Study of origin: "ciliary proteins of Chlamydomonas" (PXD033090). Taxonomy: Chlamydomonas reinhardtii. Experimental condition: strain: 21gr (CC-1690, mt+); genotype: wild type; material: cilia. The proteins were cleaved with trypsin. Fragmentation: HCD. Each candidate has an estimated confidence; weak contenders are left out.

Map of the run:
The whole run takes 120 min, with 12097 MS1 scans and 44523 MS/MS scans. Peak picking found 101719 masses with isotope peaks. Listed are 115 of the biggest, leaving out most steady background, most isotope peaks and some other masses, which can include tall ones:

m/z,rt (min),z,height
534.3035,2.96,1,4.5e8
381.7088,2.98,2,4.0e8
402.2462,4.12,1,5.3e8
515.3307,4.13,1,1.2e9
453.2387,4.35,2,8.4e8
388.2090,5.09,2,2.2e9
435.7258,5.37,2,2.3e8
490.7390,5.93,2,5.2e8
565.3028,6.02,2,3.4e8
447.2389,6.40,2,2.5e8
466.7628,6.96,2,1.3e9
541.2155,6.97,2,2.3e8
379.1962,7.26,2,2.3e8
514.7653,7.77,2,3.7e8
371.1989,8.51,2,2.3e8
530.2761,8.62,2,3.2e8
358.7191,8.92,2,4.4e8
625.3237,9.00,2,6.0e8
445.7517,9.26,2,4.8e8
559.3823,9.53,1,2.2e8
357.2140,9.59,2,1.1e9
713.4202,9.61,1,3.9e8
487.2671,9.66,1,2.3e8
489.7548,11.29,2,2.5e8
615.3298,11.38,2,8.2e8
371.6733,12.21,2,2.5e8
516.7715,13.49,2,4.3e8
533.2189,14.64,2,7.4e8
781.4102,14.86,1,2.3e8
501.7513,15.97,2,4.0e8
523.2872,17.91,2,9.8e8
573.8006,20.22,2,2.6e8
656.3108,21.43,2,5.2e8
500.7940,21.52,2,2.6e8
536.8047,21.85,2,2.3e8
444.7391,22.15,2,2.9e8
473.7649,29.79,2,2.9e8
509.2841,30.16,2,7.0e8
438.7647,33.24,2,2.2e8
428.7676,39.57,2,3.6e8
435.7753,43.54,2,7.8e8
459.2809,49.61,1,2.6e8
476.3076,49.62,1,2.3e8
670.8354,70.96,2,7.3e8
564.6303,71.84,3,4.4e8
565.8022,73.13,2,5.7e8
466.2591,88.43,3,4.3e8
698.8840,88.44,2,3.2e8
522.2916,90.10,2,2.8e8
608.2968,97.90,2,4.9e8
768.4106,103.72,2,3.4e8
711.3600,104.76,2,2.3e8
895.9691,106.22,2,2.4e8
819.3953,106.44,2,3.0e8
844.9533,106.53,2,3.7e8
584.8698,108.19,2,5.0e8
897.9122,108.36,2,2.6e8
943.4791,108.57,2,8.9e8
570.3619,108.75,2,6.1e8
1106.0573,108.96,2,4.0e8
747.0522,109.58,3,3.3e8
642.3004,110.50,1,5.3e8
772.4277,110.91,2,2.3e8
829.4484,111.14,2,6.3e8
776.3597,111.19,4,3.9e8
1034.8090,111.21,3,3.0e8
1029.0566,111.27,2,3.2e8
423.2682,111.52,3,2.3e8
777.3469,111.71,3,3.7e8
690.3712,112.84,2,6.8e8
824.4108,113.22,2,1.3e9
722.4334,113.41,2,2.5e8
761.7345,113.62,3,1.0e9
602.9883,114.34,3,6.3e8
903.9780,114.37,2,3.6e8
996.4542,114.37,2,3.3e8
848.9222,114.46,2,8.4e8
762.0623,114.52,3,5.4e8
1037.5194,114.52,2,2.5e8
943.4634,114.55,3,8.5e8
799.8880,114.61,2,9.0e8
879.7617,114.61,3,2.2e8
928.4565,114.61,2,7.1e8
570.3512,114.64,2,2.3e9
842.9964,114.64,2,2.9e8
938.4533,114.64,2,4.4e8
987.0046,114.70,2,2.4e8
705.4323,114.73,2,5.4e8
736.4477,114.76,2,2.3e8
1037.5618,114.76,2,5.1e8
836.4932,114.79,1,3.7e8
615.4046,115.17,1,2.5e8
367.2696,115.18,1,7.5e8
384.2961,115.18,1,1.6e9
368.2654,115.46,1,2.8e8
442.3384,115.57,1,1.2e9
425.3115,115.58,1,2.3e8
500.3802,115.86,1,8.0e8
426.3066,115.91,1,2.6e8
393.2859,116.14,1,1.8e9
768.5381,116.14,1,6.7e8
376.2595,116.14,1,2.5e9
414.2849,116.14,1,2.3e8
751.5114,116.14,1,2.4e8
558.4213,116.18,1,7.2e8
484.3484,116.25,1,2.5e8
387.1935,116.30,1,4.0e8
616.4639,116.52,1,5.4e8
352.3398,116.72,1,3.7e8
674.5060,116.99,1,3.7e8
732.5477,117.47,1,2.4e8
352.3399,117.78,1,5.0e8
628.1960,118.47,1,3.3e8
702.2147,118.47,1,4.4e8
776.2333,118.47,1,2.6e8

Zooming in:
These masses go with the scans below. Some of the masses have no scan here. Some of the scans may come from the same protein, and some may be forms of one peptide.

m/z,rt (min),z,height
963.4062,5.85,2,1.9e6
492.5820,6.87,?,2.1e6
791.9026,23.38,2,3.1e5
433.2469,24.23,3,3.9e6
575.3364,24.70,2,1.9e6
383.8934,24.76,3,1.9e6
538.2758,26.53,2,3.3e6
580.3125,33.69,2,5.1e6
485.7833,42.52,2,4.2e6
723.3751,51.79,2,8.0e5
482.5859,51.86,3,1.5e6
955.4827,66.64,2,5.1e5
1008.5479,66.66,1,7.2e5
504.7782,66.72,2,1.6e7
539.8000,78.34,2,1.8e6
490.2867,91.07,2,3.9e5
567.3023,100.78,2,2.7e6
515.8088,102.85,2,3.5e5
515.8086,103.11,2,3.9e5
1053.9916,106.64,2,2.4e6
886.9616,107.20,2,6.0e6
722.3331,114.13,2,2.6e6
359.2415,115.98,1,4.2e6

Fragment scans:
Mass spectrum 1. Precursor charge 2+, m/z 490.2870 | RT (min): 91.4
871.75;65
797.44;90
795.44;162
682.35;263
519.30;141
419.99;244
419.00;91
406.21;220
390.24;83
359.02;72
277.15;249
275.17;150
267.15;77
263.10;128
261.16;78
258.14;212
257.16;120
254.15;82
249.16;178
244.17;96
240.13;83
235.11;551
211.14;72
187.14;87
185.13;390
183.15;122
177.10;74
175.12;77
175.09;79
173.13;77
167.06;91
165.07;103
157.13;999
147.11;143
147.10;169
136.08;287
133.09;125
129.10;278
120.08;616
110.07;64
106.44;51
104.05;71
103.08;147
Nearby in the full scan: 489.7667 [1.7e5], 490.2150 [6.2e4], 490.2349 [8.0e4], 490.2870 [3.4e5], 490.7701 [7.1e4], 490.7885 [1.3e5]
Suggested sequence: ALLYLMQK (confidence 99%)
Annotation:
immonium M 104.05
y1-H2O 129.10
immonium Y 136.08
y1 147.11
a2 157.13
b2 185.13
LY-CO internal 249.16
y2-H2O 257.16
y2-NH3 258.14
y2 275.17
LY internal 277.15
LLY internal 390.24
y3 406.21
y4 519.30
y5 682.35
y6 795.44

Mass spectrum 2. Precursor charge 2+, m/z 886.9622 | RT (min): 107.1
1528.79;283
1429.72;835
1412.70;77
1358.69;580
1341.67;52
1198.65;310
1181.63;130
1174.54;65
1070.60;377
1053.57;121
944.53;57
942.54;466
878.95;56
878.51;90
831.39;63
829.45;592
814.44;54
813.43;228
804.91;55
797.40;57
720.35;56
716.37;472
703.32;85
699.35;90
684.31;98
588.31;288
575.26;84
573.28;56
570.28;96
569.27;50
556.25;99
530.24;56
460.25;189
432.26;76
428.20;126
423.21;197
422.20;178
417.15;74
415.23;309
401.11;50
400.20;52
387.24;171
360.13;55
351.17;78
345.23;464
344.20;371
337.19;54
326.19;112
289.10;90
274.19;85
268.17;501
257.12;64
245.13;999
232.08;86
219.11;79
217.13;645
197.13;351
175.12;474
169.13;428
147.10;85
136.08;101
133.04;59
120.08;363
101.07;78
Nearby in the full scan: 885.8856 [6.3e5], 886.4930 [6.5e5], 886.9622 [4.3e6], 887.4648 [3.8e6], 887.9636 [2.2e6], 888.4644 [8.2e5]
Suggested sequence: FPVAC[Carbamidomethyl]QQLLQQDAVR (confidence 99%)
Annotation:
immonium Q 101.07
immonium F 120.08
immonium C(cam) 133.04
PV-CO internal 169.13
y1 175.12
PV internal 197.13
a2 217.13
AC[Carbamidomethyl] internal 232.08
b2 245.13
QQ internal 257.12
PVA internal 268.17
y2 274.19
C[Carbamidomethyl]Q internal 289.10
b3-H2O 326.19
b3 344.20
y3 345.23
AC[Carbamidomethyl]Q internal 360.13
a4 387.24
b4 415.23
C[Carbamidomethyl]QQ internal 417.15
PVAC[Carbamidomethyl] internal 428.20
y4 460.25
C[Carbamidomethyl]QQL internal 530.24
PVAC[Carbamidomethyl]Q internal 556.25
b5 575.26
y5 588.31
PVAC[Carbamidomethyl]QQ internal 684.31
y6-NH3 699.35
b6 703.32
y6 716.37
y14-NH3²⁺ 804.91
y14²⁺ 813.43
y7 829.45
y8 942.54
y9-NH3 1053.57
y9 1070.60
y10-NH3 1181.63
y10 1198.65
y11-NH3 1341.67
y11 1358.69
y12-NH3 1412.70
y12 1429.72
y13 1528.79

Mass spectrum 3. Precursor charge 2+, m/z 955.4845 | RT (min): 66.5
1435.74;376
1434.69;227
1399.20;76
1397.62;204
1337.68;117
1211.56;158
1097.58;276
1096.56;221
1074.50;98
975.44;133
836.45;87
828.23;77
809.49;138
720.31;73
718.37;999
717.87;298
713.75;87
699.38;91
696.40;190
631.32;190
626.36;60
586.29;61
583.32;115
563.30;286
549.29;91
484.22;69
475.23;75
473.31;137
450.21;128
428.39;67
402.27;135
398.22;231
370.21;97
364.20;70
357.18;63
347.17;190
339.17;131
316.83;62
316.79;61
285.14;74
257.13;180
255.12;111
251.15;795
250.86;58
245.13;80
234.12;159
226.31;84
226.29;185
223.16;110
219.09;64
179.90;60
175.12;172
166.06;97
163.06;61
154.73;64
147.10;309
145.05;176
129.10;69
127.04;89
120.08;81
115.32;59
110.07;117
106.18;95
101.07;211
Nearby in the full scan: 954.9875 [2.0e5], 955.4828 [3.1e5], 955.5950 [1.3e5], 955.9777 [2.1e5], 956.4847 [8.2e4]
Suggested sequence: FAQQPPGSPGPLTPGAGSSR at M+1 (confidence 85%)
Annotation:
immonium Q 101.07
immonium F 120.08
y1 175.12
y2-NH3 245.13
b3 347.17
b4 475.23
y7 631.32
y16²⁺ 717.87
y16²⁺ iso1 718.37
y12 1096.56
y15 1337.68

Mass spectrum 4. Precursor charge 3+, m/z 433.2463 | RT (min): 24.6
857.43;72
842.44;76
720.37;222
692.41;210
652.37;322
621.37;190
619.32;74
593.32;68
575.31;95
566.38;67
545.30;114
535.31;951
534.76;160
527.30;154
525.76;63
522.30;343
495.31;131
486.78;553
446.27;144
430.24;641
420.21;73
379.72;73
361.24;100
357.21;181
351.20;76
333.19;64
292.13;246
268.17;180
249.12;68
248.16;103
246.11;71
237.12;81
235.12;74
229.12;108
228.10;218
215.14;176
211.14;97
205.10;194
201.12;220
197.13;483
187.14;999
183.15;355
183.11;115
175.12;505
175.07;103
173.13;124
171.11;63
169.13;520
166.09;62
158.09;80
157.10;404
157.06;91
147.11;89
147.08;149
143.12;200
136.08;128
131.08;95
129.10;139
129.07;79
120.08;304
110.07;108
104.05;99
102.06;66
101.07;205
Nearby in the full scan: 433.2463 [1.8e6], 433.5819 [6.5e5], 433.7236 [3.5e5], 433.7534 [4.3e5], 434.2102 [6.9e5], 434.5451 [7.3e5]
Suggested sequence: IDPLTGRPTTAR (confidence 99%)
Annotation:
y1-NH3 158.09
y1 175.12
a2 201.12
b2 229.12
y6²⁺ 351.20
y10³⁺ 357.21
y7²⁺ 379.72
y8²⁺ 430.24
y9²⁺ 486.78
y5-H2O 527.30
y10²⁺ 535.31
y5 545.30

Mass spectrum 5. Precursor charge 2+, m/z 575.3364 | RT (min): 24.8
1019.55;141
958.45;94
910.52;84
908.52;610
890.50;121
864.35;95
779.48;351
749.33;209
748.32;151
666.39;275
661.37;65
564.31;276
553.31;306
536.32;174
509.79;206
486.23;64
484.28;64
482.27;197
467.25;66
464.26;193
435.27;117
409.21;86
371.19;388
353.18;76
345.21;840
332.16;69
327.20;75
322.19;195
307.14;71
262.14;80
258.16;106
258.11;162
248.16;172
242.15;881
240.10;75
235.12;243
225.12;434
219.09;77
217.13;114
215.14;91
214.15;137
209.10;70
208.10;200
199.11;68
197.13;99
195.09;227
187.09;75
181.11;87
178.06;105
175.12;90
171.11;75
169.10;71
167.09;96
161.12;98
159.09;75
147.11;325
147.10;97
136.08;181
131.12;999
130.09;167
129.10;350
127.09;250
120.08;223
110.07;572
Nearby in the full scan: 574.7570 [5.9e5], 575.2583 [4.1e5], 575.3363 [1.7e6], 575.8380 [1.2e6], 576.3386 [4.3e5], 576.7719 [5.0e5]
Suggested sequence: LQELLAHPTK (confidence 99%)
Annotation:
immonium H 110.07
y1-H2O 129.10
y1-NH3 130.09
y1 147.11
PT-CO internal 171.11
AH-CO internal 181.11
PT internal 199.11
AH internal 209.10
a2 214.15
b2-NH3 225.12
HP internal 235.12
QE-H2O internal 240.10
b2 242.15
y2 248.16
QE internal 258.11
LAH internal 322.19
y3-H2O 327.20
y3 345.21
b3-H2O 353.18
b3 371.19
LLAH internal 435.27
y4-H2O 464.26
b4-NH3 467.25
y4 482.27
b4 484.28
y9-H2O²⁺ 509.79
y5 553.31
y6 666.39
y7 779.48
y8-H2O 890.50
y8 908.52
y9-NH3 1019.55

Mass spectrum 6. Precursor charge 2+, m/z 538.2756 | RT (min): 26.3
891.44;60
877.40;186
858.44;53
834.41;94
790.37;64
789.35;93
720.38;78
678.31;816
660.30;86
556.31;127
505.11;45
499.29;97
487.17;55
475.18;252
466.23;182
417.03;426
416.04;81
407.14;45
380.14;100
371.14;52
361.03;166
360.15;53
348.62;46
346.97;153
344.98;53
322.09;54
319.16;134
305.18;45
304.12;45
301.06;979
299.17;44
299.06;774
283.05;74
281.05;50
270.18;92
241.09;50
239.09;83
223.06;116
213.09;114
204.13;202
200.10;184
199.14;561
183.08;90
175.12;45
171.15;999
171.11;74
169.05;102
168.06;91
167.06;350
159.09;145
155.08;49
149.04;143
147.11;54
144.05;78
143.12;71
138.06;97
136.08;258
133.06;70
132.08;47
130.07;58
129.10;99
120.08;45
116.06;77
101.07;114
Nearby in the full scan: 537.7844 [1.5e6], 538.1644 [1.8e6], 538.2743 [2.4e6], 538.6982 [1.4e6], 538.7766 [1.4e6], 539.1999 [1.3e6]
Suggested sequence: VVAQPDFDGK (confidence 99%)
Annotation:
immonium Q 101.07
immonium F 120.08
y1-H2O 129.10
y1 147.11
a2 171.15
b2 199.14
y2 204.13
b3 270.18
VAQ internal 299.17
y3 319.16
PDF internal 360.15
y4 466.23
PDFD internal 475.18
y6-H2O 660.30
y6 678.31
y7-NH3 789.35
y8 877.40

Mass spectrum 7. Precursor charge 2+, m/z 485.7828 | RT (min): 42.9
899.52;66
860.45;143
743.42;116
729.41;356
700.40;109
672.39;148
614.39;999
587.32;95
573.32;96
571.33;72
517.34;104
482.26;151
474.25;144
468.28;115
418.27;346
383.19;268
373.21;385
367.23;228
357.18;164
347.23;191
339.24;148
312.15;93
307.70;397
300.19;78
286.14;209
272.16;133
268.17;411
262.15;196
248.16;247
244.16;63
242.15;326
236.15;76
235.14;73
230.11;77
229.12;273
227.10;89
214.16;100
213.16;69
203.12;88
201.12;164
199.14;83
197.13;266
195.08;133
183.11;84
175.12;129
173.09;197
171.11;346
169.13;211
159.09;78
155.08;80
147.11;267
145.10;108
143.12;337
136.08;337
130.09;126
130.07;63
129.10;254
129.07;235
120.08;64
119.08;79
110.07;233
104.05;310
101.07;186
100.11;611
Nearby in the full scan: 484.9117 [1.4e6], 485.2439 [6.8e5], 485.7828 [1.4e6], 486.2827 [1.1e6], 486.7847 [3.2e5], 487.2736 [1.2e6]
Suggested sequence: AGLDPVAVTK (confidence 99%)
Annotation:
a2 101.07
b2 129.07
y1-H2O 129.10
y1-NH3 130.09
y1 147.11
a3 214.16
b3 242.15
y2 248.16
PVA internal 268.17
AVT internal 272.16
GLD internal 286.14
y6²⁺ 307.70
DPV internal 312.15
y3 347.23
b4 357.18
PVAV internal 367.23
GLDP internal 383.19
y4 418.27
PVAVT internal 468.28
y5 517.34
y6 614.39
y7 729.41
y9 899.52

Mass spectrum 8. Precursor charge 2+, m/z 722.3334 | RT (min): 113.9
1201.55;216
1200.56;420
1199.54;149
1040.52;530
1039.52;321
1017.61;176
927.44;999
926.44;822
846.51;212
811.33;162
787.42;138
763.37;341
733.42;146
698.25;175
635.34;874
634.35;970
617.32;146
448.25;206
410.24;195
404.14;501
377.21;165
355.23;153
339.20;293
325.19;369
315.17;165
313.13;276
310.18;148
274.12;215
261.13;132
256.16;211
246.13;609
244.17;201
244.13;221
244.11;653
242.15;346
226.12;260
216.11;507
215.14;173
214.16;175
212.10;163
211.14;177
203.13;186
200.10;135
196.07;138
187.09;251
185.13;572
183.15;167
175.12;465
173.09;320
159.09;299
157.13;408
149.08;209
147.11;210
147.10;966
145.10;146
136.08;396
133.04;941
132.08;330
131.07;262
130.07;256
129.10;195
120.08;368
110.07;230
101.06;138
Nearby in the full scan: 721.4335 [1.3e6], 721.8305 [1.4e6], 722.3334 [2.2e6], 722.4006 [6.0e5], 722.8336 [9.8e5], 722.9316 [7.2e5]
Suggested sequence: GWC[Carbamidomethyl]IYEWATTR at M+1 (confidence 99%)
Annotation:
immonium C(cam) 133.04
immonium Y 136.08
immonium W 159.09
y1 175.12
a2 216.11
b2 244.11
y3 377.21
b3 404.14
y4 448.25
y6 763.37
y7 926.44
y7 iso1 927.44
y8 1039.52
y8 iso1 1040.52
y9 1199.54

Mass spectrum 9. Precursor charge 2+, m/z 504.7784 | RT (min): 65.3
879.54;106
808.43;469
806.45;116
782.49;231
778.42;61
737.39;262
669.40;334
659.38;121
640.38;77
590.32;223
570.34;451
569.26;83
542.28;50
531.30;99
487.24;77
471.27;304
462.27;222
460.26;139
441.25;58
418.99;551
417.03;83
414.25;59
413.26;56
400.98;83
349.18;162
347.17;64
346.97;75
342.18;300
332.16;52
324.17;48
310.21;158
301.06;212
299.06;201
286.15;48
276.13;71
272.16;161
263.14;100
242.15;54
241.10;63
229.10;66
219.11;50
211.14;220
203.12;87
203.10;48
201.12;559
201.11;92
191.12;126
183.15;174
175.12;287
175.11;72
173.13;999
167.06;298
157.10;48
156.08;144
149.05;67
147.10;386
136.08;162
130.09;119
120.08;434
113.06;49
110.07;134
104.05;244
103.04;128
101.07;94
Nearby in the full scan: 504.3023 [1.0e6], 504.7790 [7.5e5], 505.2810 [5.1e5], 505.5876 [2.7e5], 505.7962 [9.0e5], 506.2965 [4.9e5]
Suggested sequence: SLAFQLSSR (confidence 99%)
Annotation:
immonium Q 101.07
immonium F 120.08
a2 173.13
y1 175.12
b2 201.12
b3 272.16
y3-NH3 332.16
AFQ internal 347.17
y3 349.18
y4 462.27
y5 590.32
y6 737.39
y7 808.43

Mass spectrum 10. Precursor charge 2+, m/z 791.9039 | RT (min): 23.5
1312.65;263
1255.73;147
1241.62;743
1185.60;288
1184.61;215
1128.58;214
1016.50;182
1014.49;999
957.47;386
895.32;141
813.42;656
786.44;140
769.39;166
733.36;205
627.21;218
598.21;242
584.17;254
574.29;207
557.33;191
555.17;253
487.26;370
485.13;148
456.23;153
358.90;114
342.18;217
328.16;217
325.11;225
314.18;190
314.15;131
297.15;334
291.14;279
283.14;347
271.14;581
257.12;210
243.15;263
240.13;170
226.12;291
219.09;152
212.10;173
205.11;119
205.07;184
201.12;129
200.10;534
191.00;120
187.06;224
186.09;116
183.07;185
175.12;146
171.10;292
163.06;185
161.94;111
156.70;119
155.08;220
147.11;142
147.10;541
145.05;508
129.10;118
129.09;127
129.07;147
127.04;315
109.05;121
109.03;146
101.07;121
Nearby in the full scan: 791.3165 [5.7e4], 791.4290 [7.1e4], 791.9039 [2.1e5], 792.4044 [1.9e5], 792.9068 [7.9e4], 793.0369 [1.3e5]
Suggested sequence: GAAAAGGLGGSPAASPSGAR (confidence 99%)
Annotation:
a2 101.07
b2 129.07
y1 175.12
AGG internal 186.09
b3 200.10
PAA internal 240.13
a4 243.15
AAGG internal 257.12
b4 271.14
a5 314.18
b5 342.18
b7 456.23
y5 487.26
y6 574.29
y9 813.42
y11 957.47
y12 1014.49
y14 1184.61
y15 1241.62
y16 1312.65

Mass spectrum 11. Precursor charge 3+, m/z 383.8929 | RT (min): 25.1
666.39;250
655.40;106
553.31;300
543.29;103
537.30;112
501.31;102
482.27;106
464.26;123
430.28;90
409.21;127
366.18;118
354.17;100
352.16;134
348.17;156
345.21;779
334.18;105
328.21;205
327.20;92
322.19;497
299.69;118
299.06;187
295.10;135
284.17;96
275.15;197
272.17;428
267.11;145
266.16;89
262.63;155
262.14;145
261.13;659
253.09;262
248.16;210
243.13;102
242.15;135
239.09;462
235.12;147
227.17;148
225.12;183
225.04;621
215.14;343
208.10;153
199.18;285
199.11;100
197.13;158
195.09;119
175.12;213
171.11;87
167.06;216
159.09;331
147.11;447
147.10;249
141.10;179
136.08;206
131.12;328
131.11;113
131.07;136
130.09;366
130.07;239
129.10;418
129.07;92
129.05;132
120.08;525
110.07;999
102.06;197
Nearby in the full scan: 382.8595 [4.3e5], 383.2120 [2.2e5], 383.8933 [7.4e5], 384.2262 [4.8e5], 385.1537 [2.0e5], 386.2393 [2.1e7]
Same neutral mass as scan 5, at another charge and at about the same time. The peaks in common include scan 5's b2, y1, y2, y3, y4, y5 and y6.
Suggested sequence: LQELLAHPTK (confidence 99%)
Annotation:
immonium E 102.06
immonium H 110.07
y1-H2O 129.10
y1-NH3 130.09
y1 147.11
b2-NH3 225.12
b2 242.15
y2 248.16
LAH internal 322.19
y3-H2O 327.20
y3 345.21
b3-NH3 354.17
y4-H2O 464.26
y4 482.27
y5 553.31
y6 666.39

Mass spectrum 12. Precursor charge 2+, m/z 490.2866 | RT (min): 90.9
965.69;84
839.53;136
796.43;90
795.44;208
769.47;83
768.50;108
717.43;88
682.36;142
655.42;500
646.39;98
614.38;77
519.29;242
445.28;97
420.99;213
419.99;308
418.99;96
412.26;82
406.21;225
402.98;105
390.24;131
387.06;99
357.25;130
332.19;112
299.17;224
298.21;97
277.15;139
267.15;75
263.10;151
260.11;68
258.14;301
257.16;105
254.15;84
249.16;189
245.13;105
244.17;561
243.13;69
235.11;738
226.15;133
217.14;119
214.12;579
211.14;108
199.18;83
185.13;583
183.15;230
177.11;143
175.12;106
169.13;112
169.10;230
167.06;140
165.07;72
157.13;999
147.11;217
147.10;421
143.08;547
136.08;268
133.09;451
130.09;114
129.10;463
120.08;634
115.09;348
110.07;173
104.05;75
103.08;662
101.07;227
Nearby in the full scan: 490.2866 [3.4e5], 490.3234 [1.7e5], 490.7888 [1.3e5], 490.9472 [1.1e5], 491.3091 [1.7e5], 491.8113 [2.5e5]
The same precursor as scan 1. Recurring here: scan 1's b2, y1, y3, y4, y5 and y6.
Suggested sequence: ALLYLMQK (confidence 99%)
Annotation:
immonium Q 101.07
immonium M 104.05
y1-H2O 129.10
y1-NH3 130.09
immonium Y 136.08
y1 147.11
a2 157.13
b2 185.13
y2-H2O 257.16
y2-NH3 258.14
b3 298.21
LLY internal 390.24
y3 406.21
y4 519.29
y5 682.36
y6 795.44

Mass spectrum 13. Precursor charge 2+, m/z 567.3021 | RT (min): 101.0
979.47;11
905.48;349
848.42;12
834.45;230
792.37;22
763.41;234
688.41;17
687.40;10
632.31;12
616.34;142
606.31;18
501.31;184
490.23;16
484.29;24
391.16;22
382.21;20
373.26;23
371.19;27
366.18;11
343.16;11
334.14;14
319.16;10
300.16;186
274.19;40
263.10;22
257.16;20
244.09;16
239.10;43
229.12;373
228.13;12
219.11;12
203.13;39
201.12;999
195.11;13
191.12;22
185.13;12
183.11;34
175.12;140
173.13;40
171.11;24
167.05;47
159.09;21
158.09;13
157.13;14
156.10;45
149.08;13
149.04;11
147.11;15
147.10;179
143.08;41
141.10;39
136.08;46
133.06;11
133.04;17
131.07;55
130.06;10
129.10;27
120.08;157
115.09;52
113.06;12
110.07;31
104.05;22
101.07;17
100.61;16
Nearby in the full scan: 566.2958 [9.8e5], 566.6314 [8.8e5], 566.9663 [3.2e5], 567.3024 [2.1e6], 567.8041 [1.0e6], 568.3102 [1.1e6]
Suggested sequence: DIAAFDQVVR (confidence 99%)
Annotation:
immonium Q 101.07
AA-CO internal 115.09
immonium F 120.08
AA internal 143.08
IA-CO internal 157.13
y1-NH3 158.09
y1 175.12
IA internal 185.13
AF-CO internal 191.12
a2 201.12
AF internal 219.11
QV internal 228.13
b2 229.12
DQ internal 244.09
y2-NH3 257.16
FD internal 263.10
y2 274.19
b3 300.16
AFD internal 334.14
DQV internal 343.16
b4 371.19
y3 373.26
y6²⁺ 382.21
FDQ internal 391.16
y4-NH3 484.29
FDQV internal 490.23
y4 501.31
y5 616.34
y6 763.41
y7 834.45
y8 905.48

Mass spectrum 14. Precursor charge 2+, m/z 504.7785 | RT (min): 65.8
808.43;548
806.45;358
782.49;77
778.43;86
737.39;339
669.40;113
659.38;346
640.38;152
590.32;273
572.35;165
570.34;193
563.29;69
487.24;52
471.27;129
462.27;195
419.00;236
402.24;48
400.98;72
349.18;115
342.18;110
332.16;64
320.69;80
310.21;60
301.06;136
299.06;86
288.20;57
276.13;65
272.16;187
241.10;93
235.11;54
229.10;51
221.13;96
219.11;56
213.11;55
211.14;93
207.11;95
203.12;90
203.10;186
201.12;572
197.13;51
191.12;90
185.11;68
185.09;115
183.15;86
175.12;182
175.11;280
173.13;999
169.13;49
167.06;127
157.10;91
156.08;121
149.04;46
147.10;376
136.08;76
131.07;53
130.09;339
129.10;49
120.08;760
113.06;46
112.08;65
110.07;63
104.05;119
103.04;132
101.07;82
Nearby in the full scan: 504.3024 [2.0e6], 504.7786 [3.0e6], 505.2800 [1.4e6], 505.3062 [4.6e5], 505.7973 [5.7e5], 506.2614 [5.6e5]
Same precursor as scan 9. The peaks in common include scan 9's b2, b3, y1, y3, y4, y5, y6 and y7.
Suggested sequence: SLAFQLSSR (confidence 99%)
Annotation:
immonium Q 101.07
immonium F 120.08
a2 173.13
y1 175.12
AF-CO internal 191.12
b2 201.12
AF internal 219.11
b3 272.16
FQ internal 276.13
y3-NH3 332.16
y3 349.18
y4 462.27
y5 590.32
y6 737.39
y7 808.43

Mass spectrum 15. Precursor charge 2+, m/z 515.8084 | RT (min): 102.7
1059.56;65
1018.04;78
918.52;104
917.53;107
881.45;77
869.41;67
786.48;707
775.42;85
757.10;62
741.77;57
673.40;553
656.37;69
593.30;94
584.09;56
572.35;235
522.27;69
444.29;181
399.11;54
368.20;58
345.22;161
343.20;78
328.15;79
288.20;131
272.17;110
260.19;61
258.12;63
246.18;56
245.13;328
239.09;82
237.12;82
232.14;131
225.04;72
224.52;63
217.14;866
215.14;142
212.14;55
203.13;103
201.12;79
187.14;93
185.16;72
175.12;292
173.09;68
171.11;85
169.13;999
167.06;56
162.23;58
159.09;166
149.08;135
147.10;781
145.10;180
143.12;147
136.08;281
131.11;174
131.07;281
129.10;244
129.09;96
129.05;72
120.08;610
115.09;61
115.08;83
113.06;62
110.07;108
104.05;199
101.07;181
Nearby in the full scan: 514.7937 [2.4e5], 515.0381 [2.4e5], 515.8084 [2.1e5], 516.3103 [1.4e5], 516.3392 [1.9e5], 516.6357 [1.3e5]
Suggested sequence: LMLTQVIGR (confidence 99%)
Annotation:
immonium Q 101.07
immonium M 104.05
y1 175.12
a2 217.14
y2 232.14
b2 245.13
LTQ internal 343.20
y3 345.22
y4 444.29
y5 572.35
y6-NH3 656.37
y6 673.40
y7 786.48

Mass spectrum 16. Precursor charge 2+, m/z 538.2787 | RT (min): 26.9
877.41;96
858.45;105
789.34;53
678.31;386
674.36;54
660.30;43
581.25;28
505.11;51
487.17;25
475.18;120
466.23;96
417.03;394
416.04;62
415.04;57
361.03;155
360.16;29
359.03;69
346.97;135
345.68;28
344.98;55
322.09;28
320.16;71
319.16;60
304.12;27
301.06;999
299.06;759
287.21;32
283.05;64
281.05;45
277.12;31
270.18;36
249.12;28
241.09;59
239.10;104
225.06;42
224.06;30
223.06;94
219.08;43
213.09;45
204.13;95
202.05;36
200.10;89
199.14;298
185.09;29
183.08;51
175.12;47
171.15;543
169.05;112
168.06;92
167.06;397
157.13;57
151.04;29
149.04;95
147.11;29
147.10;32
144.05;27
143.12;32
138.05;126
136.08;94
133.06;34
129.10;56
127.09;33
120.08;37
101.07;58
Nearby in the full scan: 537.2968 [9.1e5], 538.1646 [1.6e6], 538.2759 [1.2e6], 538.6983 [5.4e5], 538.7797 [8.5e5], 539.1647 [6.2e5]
The same precursor as scan 6. Shared peaks include scan 6's b2, b3, y1, y2, y3, y4, y6 and y8.
Suggested sequence: VVAQPDFDGK (confidence 90%)
Annotation:
immonium Q 101.07
immonium F 120.08
y1-H2O 129.10
y1 147.11
a2 171.15
b2 199.14
y2 204.13
b3 270.18
y3 319.16
PDF internal 360.16
y4 466.23
PDFD internal 475.18
y5 581.25
y6-H2O 660.30
y6 678.31
y7-NH3 789.34
y8 877.41

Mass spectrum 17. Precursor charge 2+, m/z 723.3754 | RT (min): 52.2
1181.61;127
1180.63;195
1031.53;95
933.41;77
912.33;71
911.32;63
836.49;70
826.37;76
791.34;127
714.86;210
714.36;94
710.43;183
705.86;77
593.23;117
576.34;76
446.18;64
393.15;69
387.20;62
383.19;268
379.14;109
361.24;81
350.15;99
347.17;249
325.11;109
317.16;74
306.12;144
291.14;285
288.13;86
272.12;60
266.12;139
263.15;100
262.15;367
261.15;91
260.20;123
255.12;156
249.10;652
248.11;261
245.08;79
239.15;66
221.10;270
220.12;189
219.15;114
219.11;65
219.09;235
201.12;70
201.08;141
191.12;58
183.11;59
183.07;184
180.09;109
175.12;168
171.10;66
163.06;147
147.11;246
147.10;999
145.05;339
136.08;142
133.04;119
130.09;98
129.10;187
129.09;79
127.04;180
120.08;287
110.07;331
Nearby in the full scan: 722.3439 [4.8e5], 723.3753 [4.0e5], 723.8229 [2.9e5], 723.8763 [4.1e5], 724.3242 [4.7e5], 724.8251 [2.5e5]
Suggested sequence: QHGSAELFNTTLK (confidence 99%)
Annotation:
immonium H 110.07
immonium F 120.08
y1-H2O 129.10
y1-NH3 130.09
y1 147.11
b2-H2O 248.11
b2-NH3 249.10
y2 260.20
b2 266.12
b3-NH3 306.12
y3 361.24
b4-NH3 393.15
y5 576.34
b6-NH3 593.23
parent-NH3²⁺ 714.86
y7 836.49
y11 1180.63

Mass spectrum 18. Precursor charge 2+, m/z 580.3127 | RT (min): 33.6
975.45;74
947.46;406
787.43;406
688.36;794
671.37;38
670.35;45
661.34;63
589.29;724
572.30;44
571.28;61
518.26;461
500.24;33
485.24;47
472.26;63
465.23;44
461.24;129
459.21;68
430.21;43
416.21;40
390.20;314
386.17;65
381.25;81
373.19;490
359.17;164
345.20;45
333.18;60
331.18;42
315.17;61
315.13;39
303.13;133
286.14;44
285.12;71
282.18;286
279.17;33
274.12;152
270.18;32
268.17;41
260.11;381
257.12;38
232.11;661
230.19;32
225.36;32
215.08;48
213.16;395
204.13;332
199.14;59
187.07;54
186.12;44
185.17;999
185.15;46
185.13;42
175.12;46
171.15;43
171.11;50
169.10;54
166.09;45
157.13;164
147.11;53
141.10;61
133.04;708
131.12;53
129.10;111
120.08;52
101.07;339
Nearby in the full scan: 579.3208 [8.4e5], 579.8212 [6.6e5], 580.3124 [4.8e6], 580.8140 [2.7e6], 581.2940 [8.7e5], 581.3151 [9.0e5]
Suggested sequence: VLC[Carbamidomethyl]VVAGAGEGK (confidence 99%)
Annotation:
y1-H2O 129.10
immonium C(cam) 133.04
y1 147.11
VA internal 171.11
VV-CO internal 171.15
a2 185.17
y2-H2O 186.12
GE internal 187.07
VV internal 199.14
y2 204.13
b2 213.16
C[Carbamidomethyl]V-CO internal 232.11
AGAG internal 257.12
C[Carbamidomethyl]V internal 260.11
VVA internal 270.18
LC[Carbamidomethyl] internal 274.12
GAGE internal 315.13
y3-H2O 315.17
y3 333.18
a3 345.20
C[Carbamidomethyl]VV internal 359.17
b3 373.19
y4 390.20
C[Carbamidomethyl]VVA internal 430.21
y5 461.24
y10-H2O²⁺ 465.23
b4 472.26
y6-H2O 500.24
y6 518.26
y7-H2O 571.28
y7 589.29
y8-H2O 670.35
y8 688.36
y9 787.43
y10 947.46

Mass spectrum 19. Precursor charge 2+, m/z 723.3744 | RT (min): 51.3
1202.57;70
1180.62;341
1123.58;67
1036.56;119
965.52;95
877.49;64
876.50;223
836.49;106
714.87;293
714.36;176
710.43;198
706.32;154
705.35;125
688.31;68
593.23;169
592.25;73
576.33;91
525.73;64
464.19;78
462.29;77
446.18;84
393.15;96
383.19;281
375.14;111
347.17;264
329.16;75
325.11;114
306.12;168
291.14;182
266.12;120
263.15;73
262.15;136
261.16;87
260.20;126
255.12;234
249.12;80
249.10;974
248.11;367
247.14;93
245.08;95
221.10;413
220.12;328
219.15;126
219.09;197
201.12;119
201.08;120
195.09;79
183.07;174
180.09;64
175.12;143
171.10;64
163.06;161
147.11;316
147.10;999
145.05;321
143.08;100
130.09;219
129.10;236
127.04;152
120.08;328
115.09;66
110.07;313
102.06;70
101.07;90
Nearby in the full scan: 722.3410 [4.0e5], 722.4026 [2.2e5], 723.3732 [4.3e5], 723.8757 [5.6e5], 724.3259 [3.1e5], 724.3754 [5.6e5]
Same precursor as scan 17. Shared peaks include that scan's b2, y1, y2, y5, y7 and y11.
Suggested sequence: QHGSAELFNTTLK (confidence 99%)
Annotation:
a1 101.07
immonium E 102.06
immonium H 110.07
immonium F 120.08
y1-H2O 129.10
y1-NH3 130.09
y1 147.11
HG internal 195.09
b2-H2O 248.11
b2-NH3 249.10
y2 260.20
b2 266.12
b3-NH3 306.12
b4-NH3 393.15
y4 462.29
b5-NH3 464.19
y5 576.33
b6-H2O 592.25
b6-NH3 593.23
b7-NH3 706.32
parent-H2O²⁺ 714.36
parent-NH3²⁺ 714.87
y7 836.49
y8 965.52
y9 1036.56
y10 1123.58
y11 1180.62

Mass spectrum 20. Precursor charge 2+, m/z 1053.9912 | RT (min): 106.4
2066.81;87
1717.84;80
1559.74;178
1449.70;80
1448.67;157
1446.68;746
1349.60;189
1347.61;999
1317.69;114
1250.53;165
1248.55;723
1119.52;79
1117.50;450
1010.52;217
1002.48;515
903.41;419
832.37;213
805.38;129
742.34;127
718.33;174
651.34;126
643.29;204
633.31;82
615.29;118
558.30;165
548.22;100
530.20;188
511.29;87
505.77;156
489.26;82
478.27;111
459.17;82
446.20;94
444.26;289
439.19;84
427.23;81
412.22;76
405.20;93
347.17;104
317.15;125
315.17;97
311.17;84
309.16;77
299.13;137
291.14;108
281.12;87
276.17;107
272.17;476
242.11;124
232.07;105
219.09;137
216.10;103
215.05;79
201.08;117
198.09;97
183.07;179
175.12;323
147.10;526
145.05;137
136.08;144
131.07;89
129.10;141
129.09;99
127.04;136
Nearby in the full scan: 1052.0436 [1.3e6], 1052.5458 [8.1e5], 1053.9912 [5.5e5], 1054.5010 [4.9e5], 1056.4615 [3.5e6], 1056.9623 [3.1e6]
Suggested sequence: AC[Carbamidomethyl]TGGTIVVMDVANC[Carbamidomethyl]NPATR (confidence 99%)
Annotation:
y1 175.12
TGG-H2O internal 198.09
TGG internal 216.10
b2 232.07
y2 276.17
TGGT internal 317.15
y4-NH3 427.23
y4 444.26
b6-H2O 530.20
b6 548.22
y5 558.30
b7-H2O 643.29
y6 718.33
y7 832.37
y8 903.41
y9 1002.48
y10 1117.50
y11 1248.55
y12 1347.61
y13 1446.68
y16 1717.84

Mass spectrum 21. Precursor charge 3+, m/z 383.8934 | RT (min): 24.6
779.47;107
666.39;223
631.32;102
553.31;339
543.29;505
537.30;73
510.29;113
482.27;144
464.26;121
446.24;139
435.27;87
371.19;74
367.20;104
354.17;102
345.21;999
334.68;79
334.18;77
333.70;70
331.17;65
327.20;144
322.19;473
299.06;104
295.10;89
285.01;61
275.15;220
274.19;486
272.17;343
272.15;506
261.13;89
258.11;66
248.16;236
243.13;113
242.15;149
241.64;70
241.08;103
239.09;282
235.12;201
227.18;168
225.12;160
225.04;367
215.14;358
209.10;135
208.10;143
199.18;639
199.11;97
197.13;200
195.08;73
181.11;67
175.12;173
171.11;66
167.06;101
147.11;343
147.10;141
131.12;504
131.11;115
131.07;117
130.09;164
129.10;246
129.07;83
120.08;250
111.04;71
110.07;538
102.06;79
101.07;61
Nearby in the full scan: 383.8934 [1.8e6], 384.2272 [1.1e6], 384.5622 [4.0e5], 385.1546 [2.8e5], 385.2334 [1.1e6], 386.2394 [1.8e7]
Same neutral mass as scan 5, at another charge and at about the same time. Recurring here: that scan's b3, y1, y2, y3, y4, y5, y6 and y7.
Suggested sequence: LQELLAHPTK (confidence 99%)
Annotation:
immonium Q 101.07
immonium E 102.06
immonium H 110.07
y1-H2O 129.10
y1-NH3 130.09
y1 147.11
b2-NH3 225.12
y4²⁺ 241.64
b2 242.15
y2 248.16
LAH internal 322.19
y3-H2O 327.20
y6²⁺ 333.70
y3 345.21
b3-NH3 354.17
b3 371.19
LLAH internal 435.27
y4-H2O 464.26
y4 482.27
y5 553.31
y6 666.39
y7 779.47

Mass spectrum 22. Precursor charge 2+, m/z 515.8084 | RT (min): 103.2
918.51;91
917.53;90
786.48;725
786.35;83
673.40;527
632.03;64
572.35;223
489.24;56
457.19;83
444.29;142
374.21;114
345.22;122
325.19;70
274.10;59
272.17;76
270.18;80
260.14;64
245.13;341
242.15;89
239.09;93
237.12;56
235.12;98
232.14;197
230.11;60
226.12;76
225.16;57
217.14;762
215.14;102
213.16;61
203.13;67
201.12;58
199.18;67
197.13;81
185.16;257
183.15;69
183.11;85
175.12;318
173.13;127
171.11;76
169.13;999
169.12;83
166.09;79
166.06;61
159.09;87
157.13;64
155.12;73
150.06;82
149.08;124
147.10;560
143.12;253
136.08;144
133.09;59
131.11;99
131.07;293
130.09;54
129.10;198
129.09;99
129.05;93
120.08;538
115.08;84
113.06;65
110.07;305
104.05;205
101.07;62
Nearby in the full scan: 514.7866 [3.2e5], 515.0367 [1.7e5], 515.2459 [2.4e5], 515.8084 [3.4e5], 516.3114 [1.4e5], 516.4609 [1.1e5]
The same precursor as scan 15. The peaks in common include that scan's b2, y1, y2, y3, y4, y5, y6 and y7.
Suggested sequence: LMLTQVIGR (confidence 99%)
Annotation:
immonium Q 101.07
immonium M 104.05
y1 175.12
a2 217.14
y2 232.14
b2 245.13
VIG internal 270.18
y3 345.22
y4 444.29
y5 572.35
y6 673.40
y7 786.48
y8 917.53

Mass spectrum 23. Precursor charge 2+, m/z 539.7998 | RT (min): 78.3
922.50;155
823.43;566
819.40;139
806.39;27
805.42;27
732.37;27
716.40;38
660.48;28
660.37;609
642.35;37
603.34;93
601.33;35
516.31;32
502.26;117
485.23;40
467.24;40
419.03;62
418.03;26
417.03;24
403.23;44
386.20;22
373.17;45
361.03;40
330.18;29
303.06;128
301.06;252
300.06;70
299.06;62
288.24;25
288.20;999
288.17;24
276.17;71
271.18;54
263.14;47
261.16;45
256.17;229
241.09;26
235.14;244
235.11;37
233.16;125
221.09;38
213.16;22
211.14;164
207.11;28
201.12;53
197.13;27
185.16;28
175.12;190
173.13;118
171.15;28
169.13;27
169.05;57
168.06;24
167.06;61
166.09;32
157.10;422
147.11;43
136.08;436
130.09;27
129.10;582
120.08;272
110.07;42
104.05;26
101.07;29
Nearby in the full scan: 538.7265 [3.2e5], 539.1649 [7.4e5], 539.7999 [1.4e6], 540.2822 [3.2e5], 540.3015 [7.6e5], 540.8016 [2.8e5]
Suggested sequence: GVVYGSLDIR (confidence 99%)
Annotation:
a2 129.10
immonium Y 136.08
b2 157.10
SL-CO internal 173.13
y1 175.12
SL internal 201.12
YG internal 221.09
VY-CO internal 235.14
b3 256.17
VY internal 263.14
y2-NH3 271.18
y2 288.20
GSLD internal 373.17
y3-NH3 386.20
y3 403.23
y4 516.31
y5 603.34
y6 660.37
y7-H2O 805.42
y7 823.43
y8 922.50
Further peaks fit a co-eluting peptide: LFSMVPETR/2 at m/z 540.28, with b2 261.16, y2 276.17, y4 502.26, y5 601.33, y6 732.37, y7 819.40

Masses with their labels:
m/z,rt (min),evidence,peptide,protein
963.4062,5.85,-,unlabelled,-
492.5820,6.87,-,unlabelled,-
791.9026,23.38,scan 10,GAAAAGGLGGSPAASPSGAR,Uncharacterized protein (A0A2K3E5X0)
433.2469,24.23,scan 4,IDPLTGRPTTAR,Nephrocystin 3-like N-terminal domain-containing protein (A0A2K3E799)
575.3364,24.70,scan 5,LQELLAHPTK,Nephrocystin 3-like N-terminal domain-containing protein (A0A2K3E799)
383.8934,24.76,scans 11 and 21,LQELLAHPTK,Nephrocystin 3-like N-terminal domain-containing protein (A0A2K3E799)
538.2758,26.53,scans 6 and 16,VVAQPDFDGK,Nephrocystin 3-like N-terminal domain-containing protein (A0A2K3E799)
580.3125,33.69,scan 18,VLC[Carbamidomethyl]VVAGAGEGK,Nephrocystin 3-like N-terminal domain-containing protein (A0A2K3E799)
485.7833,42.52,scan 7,AGLDPVAVTK,Nephrocystin 3-like N-terminal domain-containing protein (A0A2K3E799)
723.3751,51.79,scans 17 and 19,QHGSAELFNTTLK,Nephrocystin 3-like N-terminal domain-containing protein (A0A2K3E799)
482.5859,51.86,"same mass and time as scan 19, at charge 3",QHGSAELFNTTLK,Nephrocystin 3-like N-terminal domain-containing protein (A0A2K3E799)
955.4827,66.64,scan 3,FAQQPPGSPGPLTPGAGSSR at M+1,Uncharacterized protein (A0A2K3E5X0)
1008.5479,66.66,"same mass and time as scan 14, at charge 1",SLAFQLSSR,Nephrocystin 3-like N-terminal domain-containing protein (A0A2K3E799)
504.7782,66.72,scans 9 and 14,SLAFQLSSR,Nephrocystin 3-like N-terminal domain-containing protein (A0A2K3E799)
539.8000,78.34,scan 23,GVVYGSLDIR,Nephrocystin 3-like N-terminal domain-containing protein (A0A2K3E799)
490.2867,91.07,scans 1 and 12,ALLYLMQK,Uncharacterized protein (A0A2K3E5X0)
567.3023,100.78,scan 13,DIAAFDQVVR,Nephrocystin 3-like N-terminal domain-containing protein (A0A2K3E799)
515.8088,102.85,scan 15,LMLTQVIGR,Uncharacterized protein (A0A2K3E5X0)
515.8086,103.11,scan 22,LMLTQVIGR,Uncharacterized protein (A0A2K3E5X0)
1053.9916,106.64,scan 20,AC[Carbamidomethyl]TGGTIVVMDVANC[Carbamidomethyl]NPATR,Nephrocystin 3-like N-terminal domain-containing protein (A0A2K3E799)
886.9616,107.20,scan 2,FPVAC[Carbamidomethyl]QQLLQQDAVR,Nephrocystin 3-like N-terminal domain-containing protein (A0A2K3E799)
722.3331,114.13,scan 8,GWC[Carbamidomethyl]IYEWATTR at M+1,Nephrocystin 3-like N-terminal domain-containing protein (A0A2K3E799)
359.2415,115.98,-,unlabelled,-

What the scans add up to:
- Scans 1, 3, 10, 12, 15 and 22: 4 peptides of Uncharacterized protein (CHLRE_01g018750v5, A0A2K3E5X0). These scans cover residues 102-109, 209-228, 737-756 and 1353-1361 of its 1841 residues.
- Scans 2, 4, 5, 6, 7, 8, 9, 11, 13, 14, 16, 17, 18, 19, 20, 21 and 23: 12 peptides of Nephrocystin 3-like N-terminal domain-containing protein (CHLRE_01g039500v5, A0A2K3E799). These scans cover residues 28-37, 53-62, 176-216, 234-243, 263-275, 333-344, 386-409, 431-440 and 465-476 of its 1481 residues.